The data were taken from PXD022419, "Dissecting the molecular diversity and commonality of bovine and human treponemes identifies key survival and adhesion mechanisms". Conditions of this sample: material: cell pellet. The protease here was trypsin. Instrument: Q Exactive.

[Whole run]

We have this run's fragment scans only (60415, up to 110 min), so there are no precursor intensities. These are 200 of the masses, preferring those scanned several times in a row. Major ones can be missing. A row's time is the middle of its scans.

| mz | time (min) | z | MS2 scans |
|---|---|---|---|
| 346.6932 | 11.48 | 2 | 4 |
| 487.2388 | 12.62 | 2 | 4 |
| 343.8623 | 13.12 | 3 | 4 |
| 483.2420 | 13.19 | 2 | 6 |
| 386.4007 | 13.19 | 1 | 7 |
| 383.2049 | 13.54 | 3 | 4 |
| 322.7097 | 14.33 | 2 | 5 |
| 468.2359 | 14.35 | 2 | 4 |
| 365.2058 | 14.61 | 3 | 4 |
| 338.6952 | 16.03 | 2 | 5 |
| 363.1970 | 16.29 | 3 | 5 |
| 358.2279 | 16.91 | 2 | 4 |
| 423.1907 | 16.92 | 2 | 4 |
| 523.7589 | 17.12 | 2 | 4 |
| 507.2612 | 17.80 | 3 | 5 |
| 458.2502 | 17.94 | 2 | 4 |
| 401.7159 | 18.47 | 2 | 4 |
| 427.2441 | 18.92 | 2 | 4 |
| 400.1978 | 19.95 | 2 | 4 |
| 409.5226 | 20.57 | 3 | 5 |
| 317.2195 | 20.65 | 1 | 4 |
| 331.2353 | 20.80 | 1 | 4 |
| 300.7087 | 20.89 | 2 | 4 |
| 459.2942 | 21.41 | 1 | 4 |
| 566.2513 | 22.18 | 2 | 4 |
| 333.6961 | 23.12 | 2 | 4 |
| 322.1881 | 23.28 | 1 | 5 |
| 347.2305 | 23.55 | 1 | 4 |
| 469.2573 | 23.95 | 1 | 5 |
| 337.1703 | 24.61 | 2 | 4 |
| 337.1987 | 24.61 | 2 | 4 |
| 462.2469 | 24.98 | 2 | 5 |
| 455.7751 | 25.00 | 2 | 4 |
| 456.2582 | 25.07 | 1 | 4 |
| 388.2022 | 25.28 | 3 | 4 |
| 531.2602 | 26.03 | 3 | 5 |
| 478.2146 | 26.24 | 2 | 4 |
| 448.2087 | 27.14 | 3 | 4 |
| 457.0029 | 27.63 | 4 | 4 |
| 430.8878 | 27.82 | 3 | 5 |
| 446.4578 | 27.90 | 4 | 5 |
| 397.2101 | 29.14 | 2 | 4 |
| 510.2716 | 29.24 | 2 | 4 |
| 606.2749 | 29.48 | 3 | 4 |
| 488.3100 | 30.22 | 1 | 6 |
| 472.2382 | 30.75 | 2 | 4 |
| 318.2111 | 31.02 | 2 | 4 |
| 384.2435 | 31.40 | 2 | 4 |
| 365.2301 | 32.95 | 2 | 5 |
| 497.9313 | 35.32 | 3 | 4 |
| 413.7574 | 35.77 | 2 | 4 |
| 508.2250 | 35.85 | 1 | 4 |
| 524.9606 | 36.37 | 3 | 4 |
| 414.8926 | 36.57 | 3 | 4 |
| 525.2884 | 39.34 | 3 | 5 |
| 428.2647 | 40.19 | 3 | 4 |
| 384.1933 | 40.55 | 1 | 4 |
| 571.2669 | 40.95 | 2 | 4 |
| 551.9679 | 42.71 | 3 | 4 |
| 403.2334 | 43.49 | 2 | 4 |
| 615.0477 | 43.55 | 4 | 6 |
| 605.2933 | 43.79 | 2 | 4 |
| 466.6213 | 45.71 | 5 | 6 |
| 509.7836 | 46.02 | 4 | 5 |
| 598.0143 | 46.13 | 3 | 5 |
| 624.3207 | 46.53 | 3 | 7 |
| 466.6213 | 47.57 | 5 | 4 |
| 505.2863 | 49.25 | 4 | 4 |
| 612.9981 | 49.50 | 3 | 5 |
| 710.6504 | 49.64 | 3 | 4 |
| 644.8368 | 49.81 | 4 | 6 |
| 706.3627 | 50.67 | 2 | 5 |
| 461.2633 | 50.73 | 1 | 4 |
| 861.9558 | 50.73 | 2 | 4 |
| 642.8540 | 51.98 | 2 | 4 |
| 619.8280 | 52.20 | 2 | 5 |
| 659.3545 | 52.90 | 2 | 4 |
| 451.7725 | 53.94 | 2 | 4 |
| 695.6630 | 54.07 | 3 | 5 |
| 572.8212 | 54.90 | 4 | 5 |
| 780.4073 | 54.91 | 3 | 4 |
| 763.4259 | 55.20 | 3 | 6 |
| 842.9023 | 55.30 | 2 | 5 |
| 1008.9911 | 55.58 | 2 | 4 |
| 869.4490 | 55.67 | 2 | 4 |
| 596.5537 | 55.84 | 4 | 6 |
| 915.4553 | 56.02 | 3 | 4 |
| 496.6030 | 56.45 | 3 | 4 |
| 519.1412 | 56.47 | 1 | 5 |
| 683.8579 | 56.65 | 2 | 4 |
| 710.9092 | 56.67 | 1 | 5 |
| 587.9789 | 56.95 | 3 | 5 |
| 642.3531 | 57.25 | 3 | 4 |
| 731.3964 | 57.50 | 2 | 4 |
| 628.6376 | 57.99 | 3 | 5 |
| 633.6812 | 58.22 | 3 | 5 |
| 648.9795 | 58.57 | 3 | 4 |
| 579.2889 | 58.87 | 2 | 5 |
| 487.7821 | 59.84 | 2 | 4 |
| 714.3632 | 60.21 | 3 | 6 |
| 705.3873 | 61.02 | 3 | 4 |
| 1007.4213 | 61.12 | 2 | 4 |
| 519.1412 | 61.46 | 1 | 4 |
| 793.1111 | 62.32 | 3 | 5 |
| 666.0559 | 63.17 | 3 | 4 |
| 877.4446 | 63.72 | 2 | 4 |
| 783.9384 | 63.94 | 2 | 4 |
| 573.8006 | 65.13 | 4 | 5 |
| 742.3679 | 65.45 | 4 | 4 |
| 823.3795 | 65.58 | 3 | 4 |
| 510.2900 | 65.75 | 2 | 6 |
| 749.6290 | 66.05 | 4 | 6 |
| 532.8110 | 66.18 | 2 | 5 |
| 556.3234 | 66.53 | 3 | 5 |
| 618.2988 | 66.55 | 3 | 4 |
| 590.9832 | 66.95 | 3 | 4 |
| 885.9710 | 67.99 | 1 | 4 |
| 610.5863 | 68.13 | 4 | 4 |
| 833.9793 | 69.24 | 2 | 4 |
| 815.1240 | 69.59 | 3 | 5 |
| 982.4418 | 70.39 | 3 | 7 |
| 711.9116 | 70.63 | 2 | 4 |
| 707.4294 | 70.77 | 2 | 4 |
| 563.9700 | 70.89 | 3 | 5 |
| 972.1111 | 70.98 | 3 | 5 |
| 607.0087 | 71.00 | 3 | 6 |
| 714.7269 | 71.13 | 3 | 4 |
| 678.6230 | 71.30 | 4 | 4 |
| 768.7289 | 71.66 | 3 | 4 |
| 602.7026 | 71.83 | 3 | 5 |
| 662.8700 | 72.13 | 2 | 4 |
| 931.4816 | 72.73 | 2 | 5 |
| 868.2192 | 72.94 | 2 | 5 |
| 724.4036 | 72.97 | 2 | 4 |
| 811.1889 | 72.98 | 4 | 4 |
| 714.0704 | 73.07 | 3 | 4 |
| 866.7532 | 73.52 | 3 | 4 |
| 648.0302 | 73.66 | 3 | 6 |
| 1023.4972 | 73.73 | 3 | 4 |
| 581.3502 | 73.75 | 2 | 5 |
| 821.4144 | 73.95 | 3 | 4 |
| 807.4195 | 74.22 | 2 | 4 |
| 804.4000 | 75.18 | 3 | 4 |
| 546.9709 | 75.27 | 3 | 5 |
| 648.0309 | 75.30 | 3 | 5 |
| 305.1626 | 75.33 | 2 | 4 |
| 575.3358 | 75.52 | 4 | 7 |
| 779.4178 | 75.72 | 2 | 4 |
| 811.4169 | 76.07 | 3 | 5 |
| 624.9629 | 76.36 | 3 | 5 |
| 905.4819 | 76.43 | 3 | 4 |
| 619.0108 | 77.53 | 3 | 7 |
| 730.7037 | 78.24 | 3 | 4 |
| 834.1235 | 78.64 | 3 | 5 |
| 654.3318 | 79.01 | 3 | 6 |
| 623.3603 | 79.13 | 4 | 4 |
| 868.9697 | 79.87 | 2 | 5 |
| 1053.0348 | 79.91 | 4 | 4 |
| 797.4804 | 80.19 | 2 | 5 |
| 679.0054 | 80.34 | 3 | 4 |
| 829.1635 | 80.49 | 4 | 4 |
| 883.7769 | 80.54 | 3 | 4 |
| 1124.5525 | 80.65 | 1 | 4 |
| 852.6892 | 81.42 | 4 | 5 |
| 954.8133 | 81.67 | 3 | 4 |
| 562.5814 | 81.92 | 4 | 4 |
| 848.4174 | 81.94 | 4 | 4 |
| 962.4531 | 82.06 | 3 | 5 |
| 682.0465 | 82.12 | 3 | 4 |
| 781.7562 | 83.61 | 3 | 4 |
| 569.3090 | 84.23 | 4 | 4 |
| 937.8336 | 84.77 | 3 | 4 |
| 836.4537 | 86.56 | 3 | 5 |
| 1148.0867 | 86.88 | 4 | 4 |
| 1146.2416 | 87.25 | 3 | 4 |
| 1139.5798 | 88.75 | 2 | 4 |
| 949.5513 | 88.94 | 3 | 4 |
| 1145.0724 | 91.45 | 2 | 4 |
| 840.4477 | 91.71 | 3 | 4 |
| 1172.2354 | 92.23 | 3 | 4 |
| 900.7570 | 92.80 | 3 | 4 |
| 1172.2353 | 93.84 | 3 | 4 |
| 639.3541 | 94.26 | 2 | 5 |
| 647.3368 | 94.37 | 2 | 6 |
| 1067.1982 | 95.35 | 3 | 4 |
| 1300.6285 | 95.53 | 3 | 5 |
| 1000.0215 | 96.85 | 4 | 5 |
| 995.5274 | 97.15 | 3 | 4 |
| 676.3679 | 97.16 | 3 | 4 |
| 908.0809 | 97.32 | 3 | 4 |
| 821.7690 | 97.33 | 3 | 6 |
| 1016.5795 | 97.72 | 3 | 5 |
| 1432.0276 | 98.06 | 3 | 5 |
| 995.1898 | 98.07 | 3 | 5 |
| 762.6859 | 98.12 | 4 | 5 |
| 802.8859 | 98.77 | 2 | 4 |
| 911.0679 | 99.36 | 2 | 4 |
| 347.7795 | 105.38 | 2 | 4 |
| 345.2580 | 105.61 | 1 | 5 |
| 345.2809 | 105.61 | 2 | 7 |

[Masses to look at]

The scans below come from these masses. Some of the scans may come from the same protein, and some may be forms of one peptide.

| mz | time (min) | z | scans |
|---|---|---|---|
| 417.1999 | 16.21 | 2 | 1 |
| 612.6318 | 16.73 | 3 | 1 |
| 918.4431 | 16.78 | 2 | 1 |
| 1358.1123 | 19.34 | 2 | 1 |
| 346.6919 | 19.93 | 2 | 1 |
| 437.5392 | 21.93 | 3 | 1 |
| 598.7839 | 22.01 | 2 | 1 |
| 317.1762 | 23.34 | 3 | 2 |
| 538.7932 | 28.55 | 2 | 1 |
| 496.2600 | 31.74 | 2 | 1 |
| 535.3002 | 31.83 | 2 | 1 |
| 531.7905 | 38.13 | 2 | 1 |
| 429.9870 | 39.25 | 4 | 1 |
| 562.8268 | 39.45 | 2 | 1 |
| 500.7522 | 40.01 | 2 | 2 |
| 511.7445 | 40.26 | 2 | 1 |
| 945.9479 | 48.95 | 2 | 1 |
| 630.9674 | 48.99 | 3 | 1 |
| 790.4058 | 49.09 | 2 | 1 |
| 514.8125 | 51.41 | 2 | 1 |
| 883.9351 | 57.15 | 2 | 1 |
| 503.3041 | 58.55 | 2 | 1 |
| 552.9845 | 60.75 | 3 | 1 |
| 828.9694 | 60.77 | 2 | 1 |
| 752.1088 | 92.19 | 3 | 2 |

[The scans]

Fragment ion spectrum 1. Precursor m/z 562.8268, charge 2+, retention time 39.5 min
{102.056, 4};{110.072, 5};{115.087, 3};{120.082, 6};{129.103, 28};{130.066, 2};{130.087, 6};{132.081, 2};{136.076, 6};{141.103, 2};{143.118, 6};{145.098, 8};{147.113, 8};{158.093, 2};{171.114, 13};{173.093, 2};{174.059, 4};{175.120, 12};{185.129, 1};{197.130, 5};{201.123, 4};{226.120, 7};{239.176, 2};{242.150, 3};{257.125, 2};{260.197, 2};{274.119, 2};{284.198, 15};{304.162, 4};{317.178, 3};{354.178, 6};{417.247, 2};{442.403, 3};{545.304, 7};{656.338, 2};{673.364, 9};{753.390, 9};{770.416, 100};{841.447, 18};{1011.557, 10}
Assignment: LGLAPQQIER (99%)
Source protein: Uncharacterized protein (TPHV1_230017, A0A0B7GY99, Treponema phagedenis)
Ions assigned:
m/z 102.056: E immonium
m/z 143.118: a2
m/z 158.093: y1-17
m/z 171.114: b2
m/z 175.120: y1
m/z 185.129: int(LA)
m/z 226.120: int(PQ)
m/z 242.150: int(QI)
m/z 257.125: int(QQ)
m/z 284.198: b3
m/z 304.162: y2
m/z 354.178: int(PQQ)
m/z 417.247: y3
m/z 545.304: y4
m/z 656.338: y5-17
m/z 673.364: y5
m/z 753.390: y6-17
m/z 770.416: y6
m/z 841.447: y7
m/z 1011.557: y9

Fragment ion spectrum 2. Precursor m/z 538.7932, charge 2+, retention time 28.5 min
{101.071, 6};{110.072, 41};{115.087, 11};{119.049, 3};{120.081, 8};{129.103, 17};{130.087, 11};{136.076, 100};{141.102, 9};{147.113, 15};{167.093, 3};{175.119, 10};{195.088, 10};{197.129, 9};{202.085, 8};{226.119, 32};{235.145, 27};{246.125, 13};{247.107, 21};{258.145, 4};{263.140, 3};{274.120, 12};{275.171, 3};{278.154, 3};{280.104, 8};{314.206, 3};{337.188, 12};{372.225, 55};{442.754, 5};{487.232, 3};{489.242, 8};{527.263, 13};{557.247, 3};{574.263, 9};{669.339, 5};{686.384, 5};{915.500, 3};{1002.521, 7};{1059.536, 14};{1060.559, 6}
Assignment: QYVNSLPQK (99%)
Source protein: VWFA domain-containing protein (TPHV1_30237, A0A0B7GXM1, Treponema phagedenis)
Ions assigned:
m/z 101.071: a1
m/z 129.103: y1-18
m/z 130.087: y1-17
m/z 136.076: Y immonium
m/z 147.113: y1
m/z 226.119: int(PQ)
m/z 235.145: int(YV-28)
m/z 258.145: y2-17
m/z 263.140: int(YV)
m/z 274.120: b2-18
m/z 275.171: y2
m/z 372.225: y3
m/z 487.232: b4-18
m/z 574.263: b5-18
m/z 686.384: y6

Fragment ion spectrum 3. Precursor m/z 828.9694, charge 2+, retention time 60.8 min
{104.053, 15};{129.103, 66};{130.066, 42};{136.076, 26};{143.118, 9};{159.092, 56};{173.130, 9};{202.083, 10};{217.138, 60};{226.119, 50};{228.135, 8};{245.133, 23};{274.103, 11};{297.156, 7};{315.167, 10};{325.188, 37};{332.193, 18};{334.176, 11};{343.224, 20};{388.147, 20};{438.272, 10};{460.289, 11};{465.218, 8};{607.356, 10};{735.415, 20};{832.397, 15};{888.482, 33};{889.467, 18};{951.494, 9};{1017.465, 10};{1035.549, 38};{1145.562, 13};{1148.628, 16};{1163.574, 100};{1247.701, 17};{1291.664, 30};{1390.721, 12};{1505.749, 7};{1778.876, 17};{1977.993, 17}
Assignment: ALPQVIFPSTINATGK (90%)
Source protein: VWFA domain-containing protein (TPHV1_30237, A0A0B7GXM1, Treponema phagedenis)
Ions assigned:
m/z 129.103: y1-18
m/z 888.482: y9
m/z 1035.549: y10
m/z 1148.628: y11
m/z 1247.701: y12
Further peaks fit a co-eluting peptide: MLYGLGDGLNNWSINSADVKPDTDGAFKGQK [z=4] - b2 245.133, y3 332.193, y4 460.289, b4 465.218, y5 607.356, y7 735.415, y9 951.494, y11 1163.574, y12 1291.664, y19 1977.993

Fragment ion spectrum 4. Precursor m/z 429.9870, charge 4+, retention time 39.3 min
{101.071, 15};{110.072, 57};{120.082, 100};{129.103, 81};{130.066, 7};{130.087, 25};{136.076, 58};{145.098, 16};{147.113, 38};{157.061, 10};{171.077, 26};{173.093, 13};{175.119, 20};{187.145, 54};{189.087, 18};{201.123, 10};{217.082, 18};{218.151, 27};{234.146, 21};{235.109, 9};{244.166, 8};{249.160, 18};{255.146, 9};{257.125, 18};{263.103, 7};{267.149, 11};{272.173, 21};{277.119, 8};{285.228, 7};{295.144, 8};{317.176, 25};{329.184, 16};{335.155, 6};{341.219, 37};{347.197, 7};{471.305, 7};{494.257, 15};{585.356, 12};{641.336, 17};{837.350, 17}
Assignment: KGDTFHVLSFNAKPR (90%)
Source protein: VWFA domain-containing protein (TPHV1_30237, A0A0B7GXM1, Treponema phagedenis)
Ions assigned:
m/z 110.072: H immonium
m/z 120.082: F immonium
m/z 175.119: y1
m/z 255.146: y2-17
m/z 272.173: y2
m/z 335.155: b6-17(2+)
m/z 471.305: y4
m/z 585.356: y5

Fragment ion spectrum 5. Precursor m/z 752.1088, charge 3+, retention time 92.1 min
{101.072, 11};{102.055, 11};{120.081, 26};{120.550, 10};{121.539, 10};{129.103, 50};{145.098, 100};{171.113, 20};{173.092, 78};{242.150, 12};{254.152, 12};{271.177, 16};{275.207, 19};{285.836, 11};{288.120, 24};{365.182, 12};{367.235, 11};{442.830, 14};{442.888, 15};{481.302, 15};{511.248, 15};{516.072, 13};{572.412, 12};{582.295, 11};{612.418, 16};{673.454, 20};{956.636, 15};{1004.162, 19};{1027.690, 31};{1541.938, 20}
Assignment: TAEGLGAIGASEAVAALVTALLKK (90%)
Source protein: 2-C-methyl-D-erythritol 2,4-cyclodiphosphate synthase (ispF, A0A0B7GRL2, Treponema phagedenis)
Ions assigned:
m/z 102.055: E immonium
m/z 129.103: y1-18
m/z 145.098: a2
m/z 171.113: int(GL)
m/z 173.092: b2
m/z 242.150: int(LGA)
m/z 275.207: y2
m/z 288.120: int(ASE)
m/z 511.248: b6-18
m/z 572.412: y5
m/z 582.295: b7-18
m/z 673.454: y6
m/z 956.636: y9
m/z 1027.690: y10
m/z 1541.938: y16

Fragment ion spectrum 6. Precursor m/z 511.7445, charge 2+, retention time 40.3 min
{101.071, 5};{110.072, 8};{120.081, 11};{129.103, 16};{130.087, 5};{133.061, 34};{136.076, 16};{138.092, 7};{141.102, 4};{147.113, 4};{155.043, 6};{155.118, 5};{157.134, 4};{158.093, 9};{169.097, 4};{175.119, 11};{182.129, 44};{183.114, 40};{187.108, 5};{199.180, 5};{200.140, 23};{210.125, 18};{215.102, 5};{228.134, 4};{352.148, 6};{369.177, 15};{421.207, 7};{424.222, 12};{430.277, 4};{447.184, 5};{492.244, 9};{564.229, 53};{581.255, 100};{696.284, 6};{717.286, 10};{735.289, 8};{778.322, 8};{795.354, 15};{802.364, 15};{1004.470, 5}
Assignment: QVVDPDTLN + a sodium ion in place of a proton (+21.982 Da) (site open) (90%)
Source protein: Large ribosomal subunit protein bL32 (rpmF, A0AAE6IUA6, Treponema phagedenis)
Ions assigned:
m/z 101.071: a1
m/z 133.061: y1
m/z 187.108: int(VD-28)
m/z 200.140: a2
m/z 210.125: b2-18
m/z 215.102: int(VD)
m/z 228.134: b2
m/z 352.148: int(D[+21.9819]TL)
m/z 424.222: b4-18
m/z 564.229: y5-17
m/z 581.255: y5
m/z 696.284: y6
m/z 778.322: y7-17
m/z 795.354: y7

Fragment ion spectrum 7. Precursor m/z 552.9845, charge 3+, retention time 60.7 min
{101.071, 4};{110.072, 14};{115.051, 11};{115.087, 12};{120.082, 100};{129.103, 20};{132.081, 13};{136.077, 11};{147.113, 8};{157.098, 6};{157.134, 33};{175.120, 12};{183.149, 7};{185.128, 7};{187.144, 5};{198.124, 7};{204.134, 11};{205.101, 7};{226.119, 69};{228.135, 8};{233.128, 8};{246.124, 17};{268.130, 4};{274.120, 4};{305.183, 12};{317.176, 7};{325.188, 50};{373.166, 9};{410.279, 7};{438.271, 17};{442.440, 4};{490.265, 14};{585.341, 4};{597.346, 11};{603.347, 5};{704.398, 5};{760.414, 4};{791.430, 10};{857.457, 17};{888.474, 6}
Assignment: ALPQVIFPSTINATGK (99%)
Source protein: VWFA domain-containing protein (TPHV1_30237, A0A0B7GXM1, Treponema phagedenis)
Ions assigned:
m/z 101.071: Q immonium
m/z 120.082: F immonium
m/z 129.103: y1-18
m/z 147.113: y1
m/z 157.134: a2
m/z 185.128: b2
m/z 204.134: y2
m/z 305.183: y3
m/z 325.188: int(PQV)
m/z 438.271: int(LPQV)
m/z 490.265: y5
m/z 585.341: y6-18
m/z 603.347: y6
m/z 704.398: y7
m/z 791.430: y8
m/z 888.474: y9

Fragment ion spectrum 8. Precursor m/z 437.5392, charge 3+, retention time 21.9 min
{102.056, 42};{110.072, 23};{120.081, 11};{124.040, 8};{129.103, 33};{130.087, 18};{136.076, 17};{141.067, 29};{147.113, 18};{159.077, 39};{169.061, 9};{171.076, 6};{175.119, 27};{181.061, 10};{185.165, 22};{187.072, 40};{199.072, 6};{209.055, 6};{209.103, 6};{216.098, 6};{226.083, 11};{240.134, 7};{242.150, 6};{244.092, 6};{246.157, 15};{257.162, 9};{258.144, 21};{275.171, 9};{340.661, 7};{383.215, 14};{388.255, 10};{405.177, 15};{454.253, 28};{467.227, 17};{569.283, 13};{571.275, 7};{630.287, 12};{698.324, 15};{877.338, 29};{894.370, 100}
Assignment: no peptide assigned

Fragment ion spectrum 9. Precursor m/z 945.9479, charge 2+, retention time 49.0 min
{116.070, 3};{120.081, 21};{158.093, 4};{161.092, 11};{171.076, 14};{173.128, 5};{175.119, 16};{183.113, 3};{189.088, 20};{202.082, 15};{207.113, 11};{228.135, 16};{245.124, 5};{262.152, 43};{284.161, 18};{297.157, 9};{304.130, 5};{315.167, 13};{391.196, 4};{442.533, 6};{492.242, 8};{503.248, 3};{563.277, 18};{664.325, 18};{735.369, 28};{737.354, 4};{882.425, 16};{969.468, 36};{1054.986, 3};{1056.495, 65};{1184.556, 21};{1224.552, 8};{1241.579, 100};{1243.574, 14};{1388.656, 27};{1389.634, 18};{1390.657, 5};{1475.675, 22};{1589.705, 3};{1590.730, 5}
Assignment: TSLNSFGQSSFATATESR (99%)
Source protein: VWFA domain-containing protein (TPHV1_30237, A0A0B7GXM1, Treponema phagedenis)
Ions assigned:
m/z 120.081: F immonium
m/z 158.093: y1-17
m/z 161.092: a2
m/z 171.076: b2-18
m/z 175.119: y1
m/z 189.088: b2
m/z 202.082: int(NS)
m/z 228.135: int(LN)
m/z 245.124: y2-17
m/z 262.152: y2
m/z 284.161: b3-18
m/z 297.157: int(SLN-18)
m/z 315.167: int(SLN)
m/z 391.196: y3
m/z 492.242: y4
m/z 503.248: b5
m/z 563.277: y5
m/z 664.325: y6
m/z 735.369: y7
m/z 882.425: y8
m/z 969.468: y9
m/z 1056.495: y10
m/z 1184.556: y11
m/z 1224.552: y12-17
m/z 1241.579: y12
m/z 1388.656: y13
m/z 1475.675: y14
m/z 1589.705: y15

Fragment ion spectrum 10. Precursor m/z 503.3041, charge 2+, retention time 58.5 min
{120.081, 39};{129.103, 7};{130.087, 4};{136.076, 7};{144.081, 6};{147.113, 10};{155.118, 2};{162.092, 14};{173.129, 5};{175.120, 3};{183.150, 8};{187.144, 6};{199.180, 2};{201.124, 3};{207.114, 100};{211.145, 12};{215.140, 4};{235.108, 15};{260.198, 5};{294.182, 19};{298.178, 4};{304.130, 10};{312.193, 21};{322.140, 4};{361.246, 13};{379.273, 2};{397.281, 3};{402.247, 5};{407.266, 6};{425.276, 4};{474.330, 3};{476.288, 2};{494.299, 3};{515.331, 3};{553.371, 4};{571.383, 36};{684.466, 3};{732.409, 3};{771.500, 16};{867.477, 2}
Assignment: SFSLPLTIK (99%)
Source protein: VWFA domain-containing protein (TPHV1_30237, A0A0B7GXM1, Treponema phagedenis)
Ions assigned:
m/z 120.081: F immonium
m/z 129.103: y1-18
m/z 130.087: y1-17
m/z 147.113: y1
m/z 173.129: int(SL-28)
m/z 183.150: int(LP-28)
m/z 187.144: int(LT-28)
m/z 201.124: int(SL)
m/z 207.114: a2
m/z 211.145: int(LP)
m/z 215.140: int(LT)
m/z 235.108: b2
m/z 260.198: y2
m/z 294.182: int(PLT-18)
m/z 298.178: int(SLP)
m/z 304.130: b3-18
m/z 312.193: int(PLT)
m/z 322.140: b3
m/z 361.246: y3
m/z 425.276: int(LPLT)
m/z 474.330: y4
m/z 494.299: p-18(2+)
m/z 553.371: y5-18
m/z 571.383: y5
m/z 684.466: y6
m/z 771.500: y7

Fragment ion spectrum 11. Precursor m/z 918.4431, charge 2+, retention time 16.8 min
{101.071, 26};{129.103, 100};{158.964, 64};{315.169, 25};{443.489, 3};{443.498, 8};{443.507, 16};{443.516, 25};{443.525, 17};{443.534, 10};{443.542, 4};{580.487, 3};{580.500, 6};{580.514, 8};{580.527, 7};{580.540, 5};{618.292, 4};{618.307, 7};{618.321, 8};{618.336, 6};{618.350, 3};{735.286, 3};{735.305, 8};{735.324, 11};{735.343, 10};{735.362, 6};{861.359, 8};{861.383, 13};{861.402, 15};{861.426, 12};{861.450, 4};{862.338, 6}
Assignment: KGETSGSQSIGGETGQQGK (60%)
Source protein: VWFA domain-containing protein (TPHV1_30237, A0A0B7GXM1, Treponema phagedenis), if the peptide is right
Ions assigned:
m/z 101.071: Q immonium
m/z 129.103: y1-18
m/z 315.169: b3
m/z 618.321: y6
m/z 861.402: y9

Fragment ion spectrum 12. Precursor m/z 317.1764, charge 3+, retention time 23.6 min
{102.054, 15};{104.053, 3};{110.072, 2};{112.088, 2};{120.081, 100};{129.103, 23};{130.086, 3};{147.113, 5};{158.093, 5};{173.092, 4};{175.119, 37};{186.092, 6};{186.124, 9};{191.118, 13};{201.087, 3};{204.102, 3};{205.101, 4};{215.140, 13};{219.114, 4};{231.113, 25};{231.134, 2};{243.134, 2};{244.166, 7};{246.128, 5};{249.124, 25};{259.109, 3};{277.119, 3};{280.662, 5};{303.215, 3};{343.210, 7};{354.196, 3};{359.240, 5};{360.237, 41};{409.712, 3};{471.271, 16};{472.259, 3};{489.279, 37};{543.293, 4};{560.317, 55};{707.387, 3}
Assignment: LEFAEGKR (99%)
Source protein: VWFA domain-containing protein (TPHV1_30237, A0A0B7GXM1, Treponema phagedenis)
Ions assigned:
m/z 102.054: E immonium
m/z 112.088: R-17 immonium
m/z 120.081: F immonium
m/z 158.093: y1-17
m/z 173.092: int(AE-28)
m/z 175.119: y1
m/z 186.124: int(GK)
m/z 191.118: int(FA-28)
m/z 201.087: int(AE)
m/z 215.140: a2
m/z 219.114: int(FA)
m/z 243.134: b2
m/z 249.124: int(EF-28)
m/z 259.109: int(EF-18)
m/z 277.119: int(EF)
m/z 280.662: y5(2+)
m/z 303.215: y2
m/z 343.210: y3-17
m/z 354.196: y6(2+)
m/z 360.237: y3
m/z 409.712: y7-18(2+)
m/z 471.271: y4-18
m/z 489.279: y4
m/z 543.293: y5-17
m/z 560.317: y5
m/z 707.387: y6

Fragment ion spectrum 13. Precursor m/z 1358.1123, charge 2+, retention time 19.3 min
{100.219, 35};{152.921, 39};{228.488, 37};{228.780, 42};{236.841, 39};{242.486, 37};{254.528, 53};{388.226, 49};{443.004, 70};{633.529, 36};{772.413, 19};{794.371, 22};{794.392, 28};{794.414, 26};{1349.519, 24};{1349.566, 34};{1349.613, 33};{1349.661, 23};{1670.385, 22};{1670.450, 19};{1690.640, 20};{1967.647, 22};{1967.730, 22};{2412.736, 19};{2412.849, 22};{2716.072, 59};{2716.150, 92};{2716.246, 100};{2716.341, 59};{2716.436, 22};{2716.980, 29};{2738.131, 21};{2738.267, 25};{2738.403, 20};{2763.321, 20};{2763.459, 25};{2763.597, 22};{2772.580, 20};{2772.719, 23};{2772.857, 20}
Assignment: no reliable match

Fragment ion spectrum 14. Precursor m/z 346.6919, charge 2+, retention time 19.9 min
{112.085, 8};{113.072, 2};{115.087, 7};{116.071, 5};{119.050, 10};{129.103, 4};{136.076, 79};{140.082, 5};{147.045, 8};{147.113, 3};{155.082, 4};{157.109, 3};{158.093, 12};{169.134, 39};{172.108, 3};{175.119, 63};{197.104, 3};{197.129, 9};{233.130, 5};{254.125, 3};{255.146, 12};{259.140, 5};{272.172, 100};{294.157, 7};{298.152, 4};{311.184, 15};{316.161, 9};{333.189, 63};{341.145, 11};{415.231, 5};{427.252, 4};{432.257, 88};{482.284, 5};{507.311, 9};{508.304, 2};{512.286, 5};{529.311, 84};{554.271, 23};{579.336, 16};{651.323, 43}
Assignment: unidentified

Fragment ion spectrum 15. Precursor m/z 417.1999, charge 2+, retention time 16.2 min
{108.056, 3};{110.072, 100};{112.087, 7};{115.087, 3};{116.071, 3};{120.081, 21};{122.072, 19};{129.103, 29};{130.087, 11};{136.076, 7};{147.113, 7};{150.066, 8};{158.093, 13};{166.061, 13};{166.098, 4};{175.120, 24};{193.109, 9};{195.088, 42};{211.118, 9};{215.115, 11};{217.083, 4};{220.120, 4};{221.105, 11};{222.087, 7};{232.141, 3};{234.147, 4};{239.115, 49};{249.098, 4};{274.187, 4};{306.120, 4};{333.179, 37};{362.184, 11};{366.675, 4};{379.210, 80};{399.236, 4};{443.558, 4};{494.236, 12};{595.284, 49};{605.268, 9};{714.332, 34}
Assignment: THTDFGR (99%)
Source protein: ABC transporter permease (FUT82_12475, A0AAE6M8B2, Treponema phagedenis)
Ions assigned:
m/z 110.072: H immonium
m/z 112.087: R-17 immonium
m/z 120.081: F immonium
m/z 158.093: y1-17
m/z 175.120: y1
m/z 211.118: a2
m/z 215.115: y2-17
m/z 217.083: int(TD)
m/z 221.105: b2-18
m/z 232.141: y2
m/z 239.115: b2
m/z 362.184: y3-17
m/z 366.675: y6(2+)
m/z 379.210: y3
m/z 494.236: y4
m/z 595.284: y5
m/z 714.332: y6-18

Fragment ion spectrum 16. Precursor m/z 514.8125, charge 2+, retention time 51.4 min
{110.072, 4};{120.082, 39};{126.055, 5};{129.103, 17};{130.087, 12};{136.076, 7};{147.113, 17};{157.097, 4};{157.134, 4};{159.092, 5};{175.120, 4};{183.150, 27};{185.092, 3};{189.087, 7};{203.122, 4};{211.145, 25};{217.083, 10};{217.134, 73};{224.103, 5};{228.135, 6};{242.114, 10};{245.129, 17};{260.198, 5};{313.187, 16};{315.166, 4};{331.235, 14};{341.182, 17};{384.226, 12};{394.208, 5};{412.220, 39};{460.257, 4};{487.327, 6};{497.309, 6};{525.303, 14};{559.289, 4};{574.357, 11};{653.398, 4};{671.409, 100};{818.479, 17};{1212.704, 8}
Assignment: LPFPSGVAIK (99%)
Source protein: VWFA domain-containing protein (TPHV1_30237, A0A0B7GXM1, Treponema phagedenis)
Ions assigned:
m/z 120.082: F immonium
m/z 129.103: y1-18
m/z 130.087: y1-17
m/z 147.113: y1
m/z 157.097: int(GV)
m/z 183.150: a2
m/z 185.092: int(PS)
m/z 211.145: b2
m/z 217.134: int(PF-28)
m/z 224.103: int(PSG-18)
m/z 228.135: int(GVA)
m/z 242.114: int(PSG)
m/z 245.129: int(PF)
m/z 260.198: y2
m/z 315.166: int(SGVA)
m/z 331.235: y3
m/z 341.182: int(PSGV)
m/z 412.220: int(PSGVA)
m/z 487.327: y5
m/z 525.303: int(PSGVAI)
m/z 574.357: y6
m/z 653.398: y7-18
m/z 671.409: y7
m/z 818.479: y8

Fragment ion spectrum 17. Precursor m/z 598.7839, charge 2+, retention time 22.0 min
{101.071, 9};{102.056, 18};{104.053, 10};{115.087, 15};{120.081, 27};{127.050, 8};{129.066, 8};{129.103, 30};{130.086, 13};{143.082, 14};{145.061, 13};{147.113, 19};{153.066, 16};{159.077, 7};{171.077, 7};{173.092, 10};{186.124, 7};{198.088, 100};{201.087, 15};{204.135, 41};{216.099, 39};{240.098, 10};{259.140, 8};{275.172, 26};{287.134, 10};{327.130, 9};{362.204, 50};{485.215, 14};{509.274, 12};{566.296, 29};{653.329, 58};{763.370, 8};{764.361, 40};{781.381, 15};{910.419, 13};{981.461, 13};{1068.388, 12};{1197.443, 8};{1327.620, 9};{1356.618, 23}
Assignment: GSAAEQSGFSAGK (99%)
Source protein: VWFA domain-containing protein (TPHV1_30237, A0A0B7GXM1, Treponema phagedenis)
Ions assigned:
m/z 101.071: Q immonium
m/z 102.056: E immonium
m/z 115.087: int(AA-28)
m/z 120.081: F immonium
m/z 127.050: b2-18
m/z 129.066: int(AG)
m/z 129.103: y1-18
m/z 130.086: y1-17
m/z 143.082: int(AA)
m/z 145.061: b2
m/z 147.113: y1
m/z 159.077: int(SA)
m/z 173.092: int(AE-28)
m/z 186.124: y2-18
m/z 198.088: b3-18
m/z 201.087: int(AE)
m/z 204.135: y2
m/z 216.099: b3
m/z 259.140: a4
m/z 275.172: y3
m/z 287.134: b4
m/z 362.204: y4
m/z 509.274: y5
m/z 566.296: y6
m/z 653.329: y7
m/z 763.370: y8-18
m/z 764.361: y8-17
m/z 781.381: y8
m/z 910.419: y9
m/z 981.461: y10

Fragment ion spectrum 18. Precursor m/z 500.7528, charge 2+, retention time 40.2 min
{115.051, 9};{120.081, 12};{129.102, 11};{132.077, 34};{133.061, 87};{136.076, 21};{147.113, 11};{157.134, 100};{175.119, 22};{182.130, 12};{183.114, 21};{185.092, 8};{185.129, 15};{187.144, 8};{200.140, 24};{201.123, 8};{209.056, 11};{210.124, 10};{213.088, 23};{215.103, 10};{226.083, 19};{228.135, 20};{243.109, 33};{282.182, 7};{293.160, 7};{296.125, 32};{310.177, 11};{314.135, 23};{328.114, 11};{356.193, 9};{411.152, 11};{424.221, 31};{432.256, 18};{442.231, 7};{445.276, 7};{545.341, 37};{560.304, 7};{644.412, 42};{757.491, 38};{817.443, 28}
Assignment: QVVDPDTLN (90%)
Source protein: Large ribosomal subunit protein bL32 (rpmF, A0AAE6IUA6, Treponema phagedenis)
Ions assigned:
m/z 115.051: y1-18
m/z 133.061: y1
m/z 200.140: a2
m/z 210.124: b2-18
m/z 228.135: b2
m/z 296.125: int(PDT-18)
m/z 310.177: b3-17
m/z 314.135: int(PDT)
m/z 328.114: int(DPD)
m/z 424.221: b4-18
m/z 442.231: b4

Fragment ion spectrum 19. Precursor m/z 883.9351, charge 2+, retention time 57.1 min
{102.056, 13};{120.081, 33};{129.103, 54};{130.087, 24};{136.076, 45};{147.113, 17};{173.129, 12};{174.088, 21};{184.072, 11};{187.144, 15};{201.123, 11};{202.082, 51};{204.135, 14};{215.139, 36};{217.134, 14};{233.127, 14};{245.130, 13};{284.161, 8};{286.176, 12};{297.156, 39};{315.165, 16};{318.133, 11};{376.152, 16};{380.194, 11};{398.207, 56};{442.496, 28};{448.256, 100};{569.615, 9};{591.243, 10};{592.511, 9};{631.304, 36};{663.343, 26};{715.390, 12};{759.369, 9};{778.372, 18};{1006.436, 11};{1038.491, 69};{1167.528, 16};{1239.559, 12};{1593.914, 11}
Assignment: NSITLAEPYDTNPFGK (99%)
Source protein: Uncharacterized protein (TPHV1_230017, A0A0B7GY99, Treponema phagedenis)
Ions assigned:
m/z 102.056: E immonium
m/z 120.081: F immonium
m/z 129.103: y1-18
m/z 130.087: y1-17
m/z 136.076: Y immonium
m/z 147.113: y1
m/z 173.129: int(SI-28)
m/z 174.088: a2
m/z 184.072: b2-18
m/z 187.144: int(IT-28)
m/z 201.123: int(SI)
m/z 202.082: b2
m/z 204.135: y2
m/z 215.139: int(IT)
m/z 217.134: int(PF-28)
m/z 245.130: int(PF)
m/z 286.176: int(TLA)
m/z 297.156: b3-18
m/z 315.165: b3
m/z 376.152: int(PYD)
m/z 398.207: b4-18
m/z 448.256: y4
m/z 591.243: int(PYDTN)
m/z 663.343: y6
m/z 778.372: y7
m/z 1038.491: y9
m/z 1167.528: y10

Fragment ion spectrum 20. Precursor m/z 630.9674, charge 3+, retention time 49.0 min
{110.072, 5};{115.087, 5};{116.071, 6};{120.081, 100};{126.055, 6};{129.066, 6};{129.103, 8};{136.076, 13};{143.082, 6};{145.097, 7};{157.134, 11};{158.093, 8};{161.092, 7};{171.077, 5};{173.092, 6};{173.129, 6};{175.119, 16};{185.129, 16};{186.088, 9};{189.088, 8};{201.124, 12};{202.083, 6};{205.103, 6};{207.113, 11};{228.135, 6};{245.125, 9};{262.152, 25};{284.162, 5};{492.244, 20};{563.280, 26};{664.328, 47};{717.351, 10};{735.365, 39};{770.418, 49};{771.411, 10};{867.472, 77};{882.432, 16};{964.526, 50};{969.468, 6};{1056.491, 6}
Same neutral mass as scan 9, at another charge and at about the same time. The peaks in common include that scan's y2, y4, y5, y6, y7, y8, y9 and y10.
Assignment: TSLNSFGQSSFATATESR (99%)
Source protein: VWFA domain-containing protein (TPHV1_30237, A0A0B7GXM1, Treponema phagedenis)
Ions assigned:
m/z 120.081: F immonium
m/z 145.097: int(AT-28)
m/z 158.093: y1-17
m/z 161.092: a2
m/z 171.077: b2-18
m/z 173.092: int(AT)
m/z 173.129: int(SL-28)
m/z 175.119: y1
m/z 186.088: int(GQ)
m/z 189.088: b2
m/z 201.124: int(SL)
m/z 202.083: int(NS)
m/z 228.135: int(LN)
m/z 245.125: y2-17
m/z 262.152: y2
m/z 284.162: b3-18
m/z 492.244: y4
m/z 563.280: y5
m/z 664.328: y6
m/z 717.351: y7-18
m/z 735.365: y7
m/z 882.432: y8
m/z 969.468: y9
m/z 1056.491: y10

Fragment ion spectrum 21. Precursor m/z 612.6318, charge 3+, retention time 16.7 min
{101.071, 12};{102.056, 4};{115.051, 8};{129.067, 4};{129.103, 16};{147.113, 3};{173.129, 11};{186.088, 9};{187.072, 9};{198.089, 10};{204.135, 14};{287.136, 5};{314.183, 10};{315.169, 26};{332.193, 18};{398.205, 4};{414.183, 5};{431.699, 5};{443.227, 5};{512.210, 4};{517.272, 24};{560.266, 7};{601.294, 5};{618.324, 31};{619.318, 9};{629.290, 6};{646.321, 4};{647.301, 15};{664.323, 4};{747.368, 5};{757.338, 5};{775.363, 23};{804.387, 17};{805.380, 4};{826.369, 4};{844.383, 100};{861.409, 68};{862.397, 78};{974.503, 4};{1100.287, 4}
Assignment: KGETSGSQSIGGETGQQGK (99%)
Source protein: VWFA domain-containing protein (TPHV1_30237, A0A0B7GXM1, Treponema phagedenis)
Ions assigned:
m/z 101.071: Q immonium
m/z 102.056: E immonium
m/z 115.051: int(GG)
m/z 129.103: y1-18
m/z 147.113: y1
m/z 186.088: int(GQ)
m/z 187.072: int(GE)
m/z 204.135: y2
m/z 287.136: int(TGQ)
m/z 314.183: y3-18
m/z 315.169: b3
m/z 332.193: y3
m/z 398.205: b4-18
m/z 431.699: b9(2+)
m/z 443.227: y4-17
m/z 517.272: y5
m/z 560.266: b6
m/z 601.294: y6-17
m/z 618.324: y6
m/z 629.290: b7-18
m/z 647.301: b7
m/z 747.368: y7
m/z 757.338: b8-18
m/z 775.363: b8
m/z 804.387: y8
m/z 844.383: b9-18
m/z 861.409: y9
m/z 862.397: b9
m/z 974.503: y10

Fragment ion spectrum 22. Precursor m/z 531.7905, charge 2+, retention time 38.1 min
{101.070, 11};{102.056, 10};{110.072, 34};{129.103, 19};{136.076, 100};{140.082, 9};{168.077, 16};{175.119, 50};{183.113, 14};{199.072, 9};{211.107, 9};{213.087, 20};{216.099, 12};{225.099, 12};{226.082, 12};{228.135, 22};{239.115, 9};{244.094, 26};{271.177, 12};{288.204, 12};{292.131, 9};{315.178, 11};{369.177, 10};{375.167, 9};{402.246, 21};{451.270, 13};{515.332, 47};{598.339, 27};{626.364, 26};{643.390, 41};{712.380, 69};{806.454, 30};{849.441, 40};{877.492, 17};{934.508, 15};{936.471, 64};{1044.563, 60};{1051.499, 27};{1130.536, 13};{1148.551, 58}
Assignment: QGAYQINLR (99%)
Source protein: VWFA domain-containing protein (TPHV1_30237, A0A0B7GXM1, Treponema phagedenis)
Ions assigned:
m/z 101.070: a1
m/z 136.076: Y immonium
m/z 168.077: b2-18
m/z 175.119: y1
m/z 239.115: b3-18
m/z 271.177: y2-17
m/z 288.204: y2
m/z 292.131: int(GAY)
m/z 402.246: y3
m/z 515.332: y4
m/z 626.364: y5-17
m/z 643.390: y5
m/z 806.454: y6
m/z 877.492: y7
m/z 934.508: y8
Further peaks fit a co-eluting peptide: INESPDSHNFYLR [z=3] - b2 228.135, y3 451.270, y4 598.339, y5 712.380, y6 849.441, y7 936.471, y8 1051.499, y9 1148.551

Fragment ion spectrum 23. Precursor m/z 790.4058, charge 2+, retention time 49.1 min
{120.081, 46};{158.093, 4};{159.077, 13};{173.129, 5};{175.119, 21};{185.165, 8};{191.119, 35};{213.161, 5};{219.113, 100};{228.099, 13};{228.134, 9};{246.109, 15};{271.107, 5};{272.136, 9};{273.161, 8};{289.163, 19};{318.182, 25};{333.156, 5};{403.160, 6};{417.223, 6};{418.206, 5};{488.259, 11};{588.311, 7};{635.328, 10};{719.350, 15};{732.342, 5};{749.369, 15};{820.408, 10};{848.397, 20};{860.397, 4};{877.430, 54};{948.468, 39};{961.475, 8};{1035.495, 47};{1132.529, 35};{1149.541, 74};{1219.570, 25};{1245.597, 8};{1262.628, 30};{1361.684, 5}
Assignment: FAVLNSAGANFAQNR (99%)
Source protein: VWFA domain-containing protein (TPHV1_30237, A0A0B7GXM1, Treponema phagedenis)
Ions assigned:
m/z 120.081: F immonium
m/z 158.093: y1-17
m/z 175.119: y1
m/z 185.165: int(VL-28)
m/z 191.119: a2
m/z 213.161: int(VL)
m/z 219.113: b2
m/z 228.134: int(LN)
m/z 272.136: y2-17
m/z 289.163: y2
m/z 318.182: b3
m/z 333.156: int(ANF)
m/z 417.223: y3
m/z 488.259: y4
m/z 635.328: y5
m/z 732.342: y6-17
m/z 749.369: y6
m/z 820.408: y7
m/z 860.397: y8-17
m/z 877.430: y8
m/z 948.468: y9
m/z 1035.495: y10
m/z 1149.541: y11
m/z 1245.597: y12-17
m/z 1262.628: y12
m/z 1361.684: y13
Further peaks fit a co-eluting peptide: TGSLSGNIEMAVENR [z=2] - b2 159.077, b3 246.109, y3 418.206, y5 588.311, y6 719.350, y7 848.397, y8 961.475, y11 1219.570

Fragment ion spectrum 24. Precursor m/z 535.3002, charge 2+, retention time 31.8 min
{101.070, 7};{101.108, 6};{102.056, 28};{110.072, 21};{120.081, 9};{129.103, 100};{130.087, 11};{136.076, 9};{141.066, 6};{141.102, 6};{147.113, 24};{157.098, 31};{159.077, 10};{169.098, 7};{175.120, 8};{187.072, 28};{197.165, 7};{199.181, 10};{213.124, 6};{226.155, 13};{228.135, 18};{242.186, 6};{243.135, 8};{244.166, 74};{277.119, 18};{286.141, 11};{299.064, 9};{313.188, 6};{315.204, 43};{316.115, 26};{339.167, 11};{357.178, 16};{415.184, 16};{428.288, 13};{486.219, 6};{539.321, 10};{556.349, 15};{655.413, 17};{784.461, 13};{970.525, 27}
Assignment: VGEEVQIAPK (99%)
Source protein: VWFA domain-containing protein (TPHV1_30237, A0A0B7GXM1, Treponema phagedenis)
Ions assigned:
m/z 101.070: Q immonium
m/z 101.108: K immonium
m/z 102.056: E immonium
m/z 129.103: a2
m/z 130.087: y1-17
m/z 141.102: int(AP-28)
m/z 147.113: y1
m/z 157.098: b2
m/z 159.077: int(GE-28)
m/z 169.098: int(AP)
m/z 187.072: int(GE)
m/z 226.155: y2-18
m/z 228.135: int(VQ)
m/z 244.166: y2
m/z 286.141: b3
m/z 313.188: int(QIA)
m/z 315.204: y3
m/z 316.115: int(GEE)
m/z 339.167: int(EVQ-18)
m/z 357.178: int(EVQ)
m/z 415.184: b4
m/z 428.288: y4
m/z 486.219: int(EEVQ)
m/z 539.321: y5-17
m/z 556.349: y5
m/z 655.413: y6
m/z 784.461: y7
m/z 970.525: y9

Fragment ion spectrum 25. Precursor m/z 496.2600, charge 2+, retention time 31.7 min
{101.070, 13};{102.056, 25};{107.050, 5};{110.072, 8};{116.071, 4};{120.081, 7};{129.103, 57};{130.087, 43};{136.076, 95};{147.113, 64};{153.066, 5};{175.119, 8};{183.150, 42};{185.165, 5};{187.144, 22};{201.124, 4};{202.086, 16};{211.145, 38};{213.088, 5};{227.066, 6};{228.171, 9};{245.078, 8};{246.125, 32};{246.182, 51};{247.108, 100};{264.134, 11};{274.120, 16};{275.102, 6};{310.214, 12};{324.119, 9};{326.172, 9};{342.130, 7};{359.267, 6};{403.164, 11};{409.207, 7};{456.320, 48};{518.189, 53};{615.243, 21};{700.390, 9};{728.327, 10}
Assignment: QYEDPIVK (99%)
Source protein: VWFA domain-containing protein (TPHV1_30237, A0A0B7GXM1, Treponema phagedenis)
Ions assigned:
m/z 101.070: a1
m/z 102.056: E immonium
m/z 129.103: y1-18
m/z 130.087: y1-17
m/z 136.076: Y immonium
m/z 147.113: y1
m/z 183.150: int(PI-28)
m/z 211.145: int(PI)
m/z 213.088: int(DP)
m/z 227.066: int(ED-18)
m/z 228.171: y2-18
m/z 245.078: int(ED)
m/z 246.182: y2
m/z 264.134: a2
m/z 274.120: b2-18
m/z 275.102: b2-17
m/z 310.214: int(PIV)
m/z 324.119: int(EDP-18)
m/z 326.172: int(DPI)
m/z 342.130: int(EDP)
m/z 359.267: y3
m/z 403.164: b3-18
m/z 456.320: y4
m/z 518.189: b4-18
m/z 615.243: b5-18
m/z 700.390: y6
m/z 728.327: b6-18

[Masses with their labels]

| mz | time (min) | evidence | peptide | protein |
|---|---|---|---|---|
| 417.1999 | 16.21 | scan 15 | THTDFGR | ABC transporter permease (A0AAE6M8B2) |
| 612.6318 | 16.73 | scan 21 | KGETSGSQSIGGETGQQGK | VWFA domain-containing protein (A0A0B7GXM1) |
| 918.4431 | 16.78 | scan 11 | KGETSGSQSIGGETGQQGK (uncertain) | VWFA domain-containing protein (A0A0B7GXM1), if the peptide is right |
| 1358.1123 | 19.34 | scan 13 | no label | - |
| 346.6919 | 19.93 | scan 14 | no label | - |
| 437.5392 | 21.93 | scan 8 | no label | - |
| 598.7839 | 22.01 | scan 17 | GSAAEQSGFSAGK | VWFA domain-containing protein (A0A0B7GXM1) |
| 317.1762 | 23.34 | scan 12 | LEFAEGKR | VWFA domain-containing protein (A0A0B7GXM1) |
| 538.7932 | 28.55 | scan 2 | QYVNSLPQK | VWFA domain-containing protein (A0A0B7GXM1) |
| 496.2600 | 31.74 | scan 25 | QYEDPIVK | VWFA domain-containing protein (A0A0B7GXM1) |
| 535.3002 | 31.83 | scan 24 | VGEEVQIAPK | VWFA domain-containing protein (A0A0B7GXM1) |
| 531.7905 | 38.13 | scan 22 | QGAYQINLR | VWFA domain-containing protein (A0A0B7GXM1) |
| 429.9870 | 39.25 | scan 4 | KGDTFHVLSFNAKPR | VWFA domain-containing protein (A0A0B7GXM1) |
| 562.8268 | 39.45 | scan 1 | LGLAPQQIER | Uncharacterized protein (A0A0B7GY99) |
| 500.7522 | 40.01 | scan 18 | QVVDPDTLN | rpmF |
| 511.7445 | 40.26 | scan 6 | QVVDPDTLN plus a sodium ion in place of a proton (+21.982 Da), site not determined | rpmF |
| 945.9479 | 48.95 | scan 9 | TSLNSFGQSSFATATESR | VWFA domain-containing protein (A0A0B7GXM1) |
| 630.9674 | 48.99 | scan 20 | TSLNSFGQSSFATATESR | VWFA domain-containing protein (A0A0B7GXM1) |
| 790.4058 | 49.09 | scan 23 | FAVLNSAGANFAQNR | VWFA domain-containing protein (A0A0B7GXM1) |
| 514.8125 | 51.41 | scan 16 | LPFPSGVAIK | VWFA domain-containing protein (A0A0B7GXM1) |
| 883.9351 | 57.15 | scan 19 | NSITLAEPYDTNPFGK | Uncharacterized protein (A0A0B7GY99) |
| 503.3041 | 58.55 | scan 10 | SFSLPLTIK | VWFA domain-containing protein (A0A0B7GXM1) |
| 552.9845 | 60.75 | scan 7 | ALPQVIFPSTINATGK | VWFA domain-containing protein (A0A0B7GXM1) |
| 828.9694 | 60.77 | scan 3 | ALPQVIFPSTINATGK | VWFA domain-containing protein (A0A0B7GXM1) |
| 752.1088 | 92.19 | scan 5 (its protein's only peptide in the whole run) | TAEGLGAIGASEAVAALVTALLKK | ispF (rests on one peptide) |

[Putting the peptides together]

- Scans 1 and 19: 2 peptides of Uncharacterized protein (TPHV1_230017, A0A0B7GY99, Treponema phagedenis). These scans cover residues 111-120 and 361-376 of its 496 residues.
- Scans 2, 3, 4, 7, 9, 10, 12, 16, 17, 20, 21, 22, 23, 24 and 25: 13 peptides of VWFA domain-containing protein (TPHV1_30237, A0A0B7GXM1, Treponema phagedenis). These scans cover residues 66-80, 121-129, 181-190, 226-257, 416-440, 476-485, 495-511, 612-629, 651-665 and 785-792 of its 803 residues. Scan 11 may belong here too.